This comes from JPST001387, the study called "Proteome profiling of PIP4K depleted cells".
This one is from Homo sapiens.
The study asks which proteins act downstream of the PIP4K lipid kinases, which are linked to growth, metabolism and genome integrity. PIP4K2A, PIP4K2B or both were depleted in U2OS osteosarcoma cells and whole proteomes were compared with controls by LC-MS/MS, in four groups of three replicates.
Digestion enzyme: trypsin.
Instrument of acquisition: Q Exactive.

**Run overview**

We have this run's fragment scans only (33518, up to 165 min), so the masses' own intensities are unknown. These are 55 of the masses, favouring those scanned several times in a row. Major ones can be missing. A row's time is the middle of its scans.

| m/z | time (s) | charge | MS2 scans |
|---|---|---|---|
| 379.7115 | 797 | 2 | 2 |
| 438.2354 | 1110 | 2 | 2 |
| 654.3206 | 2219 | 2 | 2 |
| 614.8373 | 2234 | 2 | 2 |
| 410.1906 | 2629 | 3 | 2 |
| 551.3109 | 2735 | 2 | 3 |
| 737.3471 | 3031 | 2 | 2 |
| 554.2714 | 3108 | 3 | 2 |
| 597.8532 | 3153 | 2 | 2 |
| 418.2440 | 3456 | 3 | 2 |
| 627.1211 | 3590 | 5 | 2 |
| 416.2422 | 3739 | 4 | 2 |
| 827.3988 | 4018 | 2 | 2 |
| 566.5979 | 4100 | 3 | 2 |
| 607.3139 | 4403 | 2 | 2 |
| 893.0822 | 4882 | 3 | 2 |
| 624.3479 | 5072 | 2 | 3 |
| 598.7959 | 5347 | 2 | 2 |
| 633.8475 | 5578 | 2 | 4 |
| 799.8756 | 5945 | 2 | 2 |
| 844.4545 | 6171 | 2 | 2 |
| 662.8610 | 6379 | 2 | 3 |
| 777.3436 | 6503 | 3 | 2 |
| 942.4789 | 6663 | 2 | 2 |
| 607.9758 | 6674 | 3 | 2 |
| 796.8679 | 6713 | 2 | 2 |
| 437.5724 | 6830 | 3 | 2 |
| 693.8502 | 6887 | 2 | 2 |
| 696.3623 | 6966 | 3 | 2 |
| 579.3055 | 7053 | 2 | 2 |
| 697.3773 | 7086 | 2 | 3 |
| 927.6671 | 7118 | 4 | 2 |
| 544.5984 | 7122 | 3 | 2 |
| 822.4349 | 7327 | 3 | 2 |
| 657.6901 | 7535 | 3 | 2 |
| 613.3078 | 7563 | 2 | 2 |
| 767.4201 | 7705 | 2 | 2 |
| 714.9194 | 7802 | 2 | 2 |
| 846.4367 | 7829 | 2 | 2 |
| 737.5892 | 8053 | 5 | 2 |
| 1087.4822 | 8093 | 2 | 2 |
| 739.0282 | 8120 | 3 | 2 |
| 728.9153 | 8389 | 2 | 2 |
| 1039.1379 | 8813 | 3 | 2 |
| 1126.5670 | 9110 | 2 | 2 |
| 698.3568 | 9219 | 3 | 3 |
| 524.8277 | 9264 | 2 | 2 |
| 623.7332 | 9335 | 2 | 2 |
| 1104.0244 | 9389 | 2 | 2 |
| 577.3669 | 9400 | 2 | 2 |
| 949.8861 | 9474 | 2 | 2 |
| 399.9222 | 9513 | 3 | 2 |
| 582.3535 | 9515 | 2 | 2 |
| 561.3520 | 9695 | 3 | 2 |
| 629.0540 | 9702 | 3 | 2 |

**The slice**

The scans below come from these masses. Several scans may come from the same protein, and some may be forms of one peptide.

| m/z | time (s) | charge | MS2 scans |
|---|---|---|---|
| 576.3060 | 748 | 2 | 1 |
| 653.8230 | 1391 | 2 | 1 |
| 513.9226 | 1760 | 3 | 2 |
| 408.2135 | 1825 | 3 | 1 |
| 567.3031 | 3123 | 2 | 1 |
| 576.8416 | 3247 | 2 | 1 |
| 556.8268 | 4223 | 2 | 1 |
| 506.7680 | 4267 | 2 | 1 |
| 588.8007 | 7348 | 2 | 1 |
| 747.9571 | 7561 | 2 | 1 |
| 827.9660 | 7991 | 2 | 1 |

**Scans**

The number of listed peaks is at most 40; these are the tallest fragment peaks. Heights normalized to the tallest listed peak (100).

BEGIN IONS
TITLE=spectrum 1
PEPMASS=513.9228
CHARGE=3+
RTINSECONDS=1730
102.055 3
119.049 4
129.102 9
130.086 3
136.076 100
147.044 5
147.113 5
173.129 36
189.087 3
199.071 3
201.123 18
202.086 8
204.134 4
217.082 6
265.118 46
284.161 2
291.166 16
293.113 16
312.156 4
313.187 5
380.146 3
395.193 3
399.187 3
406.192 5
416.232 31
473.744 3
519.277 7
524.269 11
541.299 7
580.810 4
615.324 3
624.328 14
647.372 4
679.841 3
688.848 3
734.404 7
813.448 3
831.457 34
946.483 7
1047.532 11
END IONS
Assignment: YESLTDPSKLDSGK
Assignment confidence: confident, 99%
Other contenders: none in contention
Protein: Heat shock protein HSP 90-beta (HSP90AB1, P08238) (or a close relative)
Peak labels:
imm E 102.055
y(1)-H2O 129.102
y(1)-NH3 130.086
imm Y 136.076
y(1) 147.113
int. SL-CO 173.129
int. ES-CO 189.087
int. ES-H2O 199.071
int. SL 201.123
y(2) 204.134
int. ES 217.082
a(2) 265.118
y(3) 291.166
b(2) 293.113
int. PSK 313.187
b(3) 380.146
y(4) 406.192
y(8)++ 416.232
y(9)++ 473.744
y(5) 519.277
y(10)++ 524.269
int. PSKLD 541.299
y(11)++ 580.810
y(12)-H2O++ 615.324
y(12)++ 624.328
y(6) 647.372
y(13)-H2O++ 679.841
y(13)++ 688.848
y(7) 734.404
y(8)-H2O 813.448
y(8) 831.457
y(9) 946.483
y(10) 1047.532

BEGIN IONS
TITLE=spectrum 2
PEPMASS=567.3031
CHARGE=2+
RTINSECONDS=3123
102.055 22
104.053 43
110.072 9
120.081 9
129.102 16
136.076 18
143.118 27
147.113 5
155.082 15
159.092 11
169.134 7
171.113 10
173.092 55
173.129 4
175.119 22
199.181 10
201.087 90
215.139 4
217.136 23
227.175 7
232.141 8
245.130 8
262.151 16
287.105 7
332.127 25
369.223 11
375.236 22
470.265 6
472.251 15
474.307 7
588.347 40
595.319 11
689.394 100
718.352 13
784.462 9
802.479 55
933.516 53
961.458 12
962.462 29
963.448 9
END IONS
Assignment: AEMLTNVISR
Assignment confidence: confident, 99%
Other contenders: none in contention
Protein: Melanoma-associated antigen C1 (MAGEC1, O60732)
Peak labels:
imm E 102.055
imm M 104.053
a(2) 173.092
y(1) 175.119
b(2) 201.087
int. LT 215.139
int. ML-CO 217.136
int. ML 245.130
y(2) 262.151
b(3) 332.127
y(3) 375.236
y(4) 474.307
y(5) 588.347
y(6) 689.394
y(7)-H2O 784.462
y(7) 802.479
y(8) 933.516

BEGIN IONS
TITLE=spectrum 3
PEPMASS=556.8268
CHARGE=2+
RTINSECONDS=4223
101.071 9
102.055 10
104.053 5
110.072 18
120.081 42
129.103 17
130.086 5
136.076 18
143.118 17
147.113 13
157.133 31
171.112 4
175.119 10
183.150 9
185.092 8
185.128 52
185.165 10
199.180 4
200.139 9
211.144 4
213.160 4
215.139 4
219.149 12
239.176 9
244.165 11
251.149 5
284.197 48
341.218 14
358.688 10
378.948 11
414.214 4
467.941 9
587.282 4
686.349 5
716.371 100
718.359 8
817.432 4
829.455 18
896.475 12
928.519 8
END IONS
Assignment: ALVLPSPRPY
Assignment confidence: tentative, 55%
Other contenders: another sequence or form, tentative, 45%
Protein: DNA ligase 1 (LIG1, P18858), if the peptide is right
Peak labels:
imm Y 136.076
a(2) 157.133
int. LP-CO 183.150
int. PS 185.092
b(2) 185.128
int. LV-CO 185.165
int. LP 211.144
int. LV 213.160
b(3) 284.197
y(6)++ 358.688
y(6) 716.371
y(7) 829.455
y(8) 928.519

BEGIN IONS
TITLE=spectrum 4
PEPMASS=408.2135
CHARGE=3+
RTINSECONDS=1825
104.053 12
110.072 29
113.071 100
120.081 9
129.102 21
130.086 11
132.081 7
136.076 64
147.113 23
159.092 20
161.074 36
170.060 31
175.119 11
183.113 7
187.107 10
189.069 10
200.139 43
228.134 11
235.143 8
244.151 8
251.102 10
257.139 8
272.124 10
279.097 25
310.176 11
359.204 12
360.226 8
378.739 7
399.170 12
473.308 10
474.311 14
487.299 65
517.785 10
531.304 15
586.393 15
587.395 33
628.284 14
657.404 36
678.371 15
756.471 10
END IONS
Assignment: GMYDVGLPSRK
Assignment confidence: confident, 99%
Other contenders: none in contention
Protein: UDP-N-acetylhexosamine pyrophosphorylase (UAP1, Q16222)
Peak labels:
imm M 104.053
y(1)-H2O 129.102
y(1)-NH3 130.086
imm Y 136.076
y(1) 147.113
a(2) 161.074
b(2) 189.069
y(4)++ 244.151
int. DVG 272.124
y(7)++ 378.739
y(4) 487.299
y(9)++ 517.785
y(6) 657.404
y(7) 756.471

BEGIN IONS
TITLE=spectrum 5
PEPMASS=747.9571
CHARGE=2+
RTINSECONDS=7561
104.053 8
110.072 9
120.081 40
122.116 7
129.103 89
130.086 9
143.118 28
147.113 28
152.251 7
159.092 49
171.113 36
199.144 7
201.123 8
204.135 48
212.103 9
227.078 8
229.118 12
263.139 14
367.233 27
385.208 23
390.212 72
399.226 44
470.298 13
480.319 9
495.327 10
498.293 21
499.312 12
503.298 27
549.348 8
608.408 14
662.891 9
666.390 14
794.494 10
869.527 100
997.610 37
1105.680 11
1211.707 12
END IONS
Assignment: GLIDVKPLGVIWGK
Assignment confidence: confident, 99%
Other contenders: none in contention
Protein: Ubiquitin-like domain-containing CTD phosphatase 1 (UBLCP1, Q8WVY7)
Peak labels:
y(1)-H2O 129.103
y(1)-NH3 130.086
a(2) 143.118
y(1) 147.113
imm W 159.092
b(2) 171.113
int. ID-CO 201.123
y(2) 204.135
int. ID 229.118
int. PLGV 367.233
y(3) 390.212
b(4) 399.226
a(5) 470.298
int. PLGVI 480.319
b(5) 498.293
y(9)++ 499.312
y(4) 503.298
y(12)++ 662.891
b(13)-NH3++ 666.390
y(8) 869.527
y(9) 997.610
b(11) 1105.680
y(11) 1211.707

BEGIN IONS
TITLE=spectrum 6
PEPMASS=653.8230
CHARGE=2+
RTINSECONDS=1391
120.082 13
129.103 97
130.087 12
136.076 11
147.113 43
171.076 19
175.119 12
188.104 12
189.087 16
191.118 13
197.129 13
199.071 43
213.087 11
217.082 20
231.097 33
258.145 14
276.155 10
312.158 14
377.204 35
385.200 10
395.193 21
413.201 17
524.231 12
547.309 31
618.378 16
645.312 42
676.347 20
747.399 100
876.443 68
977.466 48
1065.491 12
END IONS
Assignment: ESLTEAEVATEK
Assignment confidence: confident, 99%
Other contenders: none in contention
Protein: DNA ligase 1 (LIG1, P18858)
Peak labels:
y(1)-H2O 129.103
y(1)-NH3 130.087
y(1) 147.113
a(2) 189.087
b(2)-H2O 199.071
int. TE-H2O 213.087
b(2) 217.082
int. TE 231.097
y(2)-H2O 258.145
y(2) 276.155
b(3)-H2O 312.158
y(3) 377.204
b(4)-H2O 413.201
y(5) 547.309
precursor-NH3++ 645.312
y(6) 676.347
y(7) 747.399
y(8) 876.443
y(9) 977.466

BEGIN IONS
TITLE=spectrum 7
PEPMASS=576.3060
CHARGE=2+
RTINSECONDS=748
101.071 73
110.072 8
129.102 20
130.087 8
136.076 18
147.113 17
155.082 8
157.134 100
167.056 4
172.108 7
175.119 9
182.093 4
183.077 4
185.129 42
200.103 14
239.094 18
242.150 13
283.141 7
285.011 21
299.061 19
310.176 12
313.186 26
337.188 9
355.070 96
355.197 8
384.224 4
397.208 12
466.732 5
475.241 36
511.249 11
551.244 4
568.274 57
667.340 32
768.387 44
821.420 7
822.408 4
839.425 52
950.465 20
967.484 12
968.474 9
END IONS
Assignment: ALQATVGNSYK
Assignment confidence: confident, 99%
Other contenders: none in contention
Protein: Lysosome-associated membrane glycoprotein 1 (LAMP1, P11279)
Peak labels:
imm Q 101.071
y(1)-H2O 129.102
y(1)-NH3 130.087
imm Y 136.076
y(1) 147.113
a(2) 157.134
int. QA-CO 172.108
b(2) 185.129
int. QA 200.103
int. LQ 242.150
y(2) 310.176
b(3) 313.186
b(4) 384.224
y(3) 397.208
y(9)-H2O++ 475.241
y(4) 511.249
y(5)-NH3 551.244
y(5) 568.274
y(6) 667.340
y(7) 768.387
y(8)-H2O 821.420
y(8) 839.425
y(9)-NH3 950.465
y(9) 967.484

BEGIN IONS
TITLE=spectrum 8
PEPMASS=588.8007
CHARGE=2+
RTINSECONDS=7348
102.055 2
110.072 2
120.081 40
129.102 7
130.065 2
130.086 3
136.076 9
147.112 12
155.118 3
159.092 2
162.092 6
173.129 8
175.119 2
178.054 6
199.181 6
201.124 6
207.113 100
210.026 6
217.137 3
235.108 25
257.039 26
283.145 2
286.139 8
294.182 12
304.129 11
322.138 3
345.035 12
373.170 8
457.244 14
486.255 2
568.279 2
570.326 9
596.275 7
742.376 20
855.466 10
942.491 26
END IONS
Assignment: SFSLGDIYFK
Assignment confidence: confident, 99%
Other contenders: none in contention
Protein: Cation-independent mannose-6-phosphate receptor (IGF2R, P11717)
Peak labels:
imm F 120.081
y(1)-H2O 129.102
y(1)-NH3 130.086
imm Y 136.076
y(1) 147.112
int. SL-CO 173.129
int. SL 201.124
a(2) 207.113
b(2) 235.108
int. LGD 286.139
y(2) 294.182
b(3)-H2O 304.129
b(3) 322.138
int. SLGD 373.170
y(3) 457.244
y(4) 570.326
y(6) 742.376
y(7) 855.466
y(8) 942.491

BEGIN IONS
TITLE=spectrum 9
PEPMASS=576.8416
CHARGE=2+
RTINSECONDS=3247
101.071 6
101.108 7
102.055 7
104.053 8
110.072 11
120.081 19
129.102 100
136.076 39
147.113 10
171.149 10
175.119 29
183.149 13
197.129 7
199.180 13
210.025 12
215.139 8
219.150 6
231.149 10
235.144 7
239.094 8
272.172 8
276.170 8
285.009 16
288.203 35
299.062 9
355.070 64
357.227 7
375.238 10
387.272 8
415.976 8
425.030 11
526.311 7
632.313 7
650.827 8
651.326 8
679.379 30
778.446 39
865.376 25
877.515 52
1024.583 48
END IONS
Assignment: KFVVYEVLR
Assignment confidence: confident, 99%
Other contenders: none in contention
Protein: UDP-N-acetylhexosamine pyrophosphorylase (UAP1, Q16222)
Peak labels:
a(1) 101.108
imm E 102.055
imm F 120.081
imm Y 136.076
y(1) 175.119
b(2) 276.170
y(2) 288.203
b(3)-H2O 357.227
b(3) 375.238
y(3) 387.272
y(5) 679.379
y(6) 778.446
y(7) 877.515
y(8) 1024.583

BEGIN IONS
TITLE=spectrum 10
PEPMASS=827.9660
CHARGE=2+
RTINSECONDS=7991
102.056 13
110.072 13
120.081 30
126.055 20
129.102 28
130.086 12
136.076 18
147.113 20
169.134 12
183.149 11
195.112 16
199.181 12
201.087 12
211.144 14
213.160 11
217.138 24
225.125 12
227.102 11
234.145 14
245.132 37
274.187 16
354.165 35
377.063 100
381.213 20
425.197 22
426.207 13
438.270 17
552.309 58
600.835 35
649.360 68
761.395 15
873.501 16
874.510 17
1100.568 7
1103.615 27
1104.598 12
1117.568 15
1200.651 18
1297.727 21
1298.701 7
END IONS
Assignment: LMLPPPPLTASGVFSK
Assignment confidence: fairly confident, 90%
Other contenders: none in contention
Protein: DNA ligase 1 (LIG1, P18858)
Peak labels:
imm F 120.081
y(1)-H2O 129.102
y(1)-NH3 130.086
y(1) 147.113
int. LP-CO 183.149
int. PP 195.112
int. LP 211.144
a(2) 217.138
y(2) 234.145
b(2) 245.132
y(3) 381.213
y(11)++ 552.309
y(12)++ 600.835
y(13)++ 649.360
y(11) 1103.615
y(12) 1200.651

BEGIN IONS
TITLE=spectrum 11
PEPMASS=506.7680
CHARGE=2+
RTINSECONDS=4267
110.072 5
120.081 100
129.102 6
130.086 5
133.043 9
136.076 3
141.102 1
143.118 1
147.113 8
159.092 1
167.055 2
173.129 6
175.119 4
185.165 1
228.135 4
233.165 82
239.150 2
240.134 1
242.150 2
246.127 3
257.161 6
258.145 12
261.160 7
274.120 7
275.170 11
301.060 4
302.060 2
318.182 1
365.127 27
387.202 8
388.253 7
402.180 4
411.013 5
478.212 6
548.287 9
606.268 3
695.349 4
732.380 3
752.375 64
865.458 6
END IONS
Assignment: FIGFC(+57.02)IQK
Assignment confidence: confident, 99%
Other contenders: none in contention
Protein: UDP-N-acetylhexosamine pyrophosphorylase (UAP1, Q16222)
Peak labels:
imm F 120.081
y(1)-H2O 129.102
y(1)-NH3 130.086
imm C(cam) 133.043
y(1) 147.113
a(2) 233.165
int. IQ 242.150
int. C(+57.02)I-CO 246.127
y(2)-H2O 257.161
y(2)-NH3 258.145
b(2) 261.160
int. C(+57.02)I 274.120
y(2) 275.170
b(3) 318.182
int. GFC(+57.02) 365.127
y(3) 388.253
int. C(+57.02)IQ 402.180
int. IGFC(+57.02) 478.212
y(4) 548.287
y(5) 695.349
y(6) 752.375
y(7) 865.458

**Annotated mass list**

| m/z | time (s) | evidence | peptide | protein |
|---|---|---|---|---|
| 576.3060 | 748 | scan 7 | ALQATVGNSYK | LAMP1 |
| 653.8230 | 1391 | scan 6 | ESLTEAEVATEK | LIG1 |
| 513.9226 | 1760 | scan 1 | YESLTDPSKLDSGK | HSP90AB1 (or a close relative) |
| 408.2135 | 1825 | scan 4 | GMYDVGLPSRK | UAP1 |
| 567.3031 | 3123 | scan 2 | AEMLTNVISR | MAGEC1 |
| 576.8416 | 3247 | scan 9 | KFVVYEVLR | UAP1 |
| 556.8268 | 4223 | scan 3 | ALVLPSPRPY (uncertain) | LIG1, if the peptide is right |
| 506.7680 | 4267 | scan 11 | FIGFC(+57.02)IQK | UAP1 |
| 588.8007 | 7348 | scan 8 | SFSLGDIYFK | IGF2R |
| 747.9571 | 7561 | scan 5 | GLIDVKPLGVIWGK | UBLCP1 |
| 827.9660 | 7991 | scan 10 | LMLPPPPLTASGVFSK | LIG1 |

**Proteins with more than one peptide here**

- Scans 4, 9 and 11: 3 peptides of UDP-N-acetylhexosamine pyrophosphorylase (UAP1, Q16222). These scans cover residues 123-133, 264-271 and 391-399 of its 522 residues.
- Scans 6 and 10: 2 peptides of DNA ligase 1 (LIG1, P18858). These scans cover residues 162-173 and 392-407 of its 919 residues. Scan 3 may belong here too.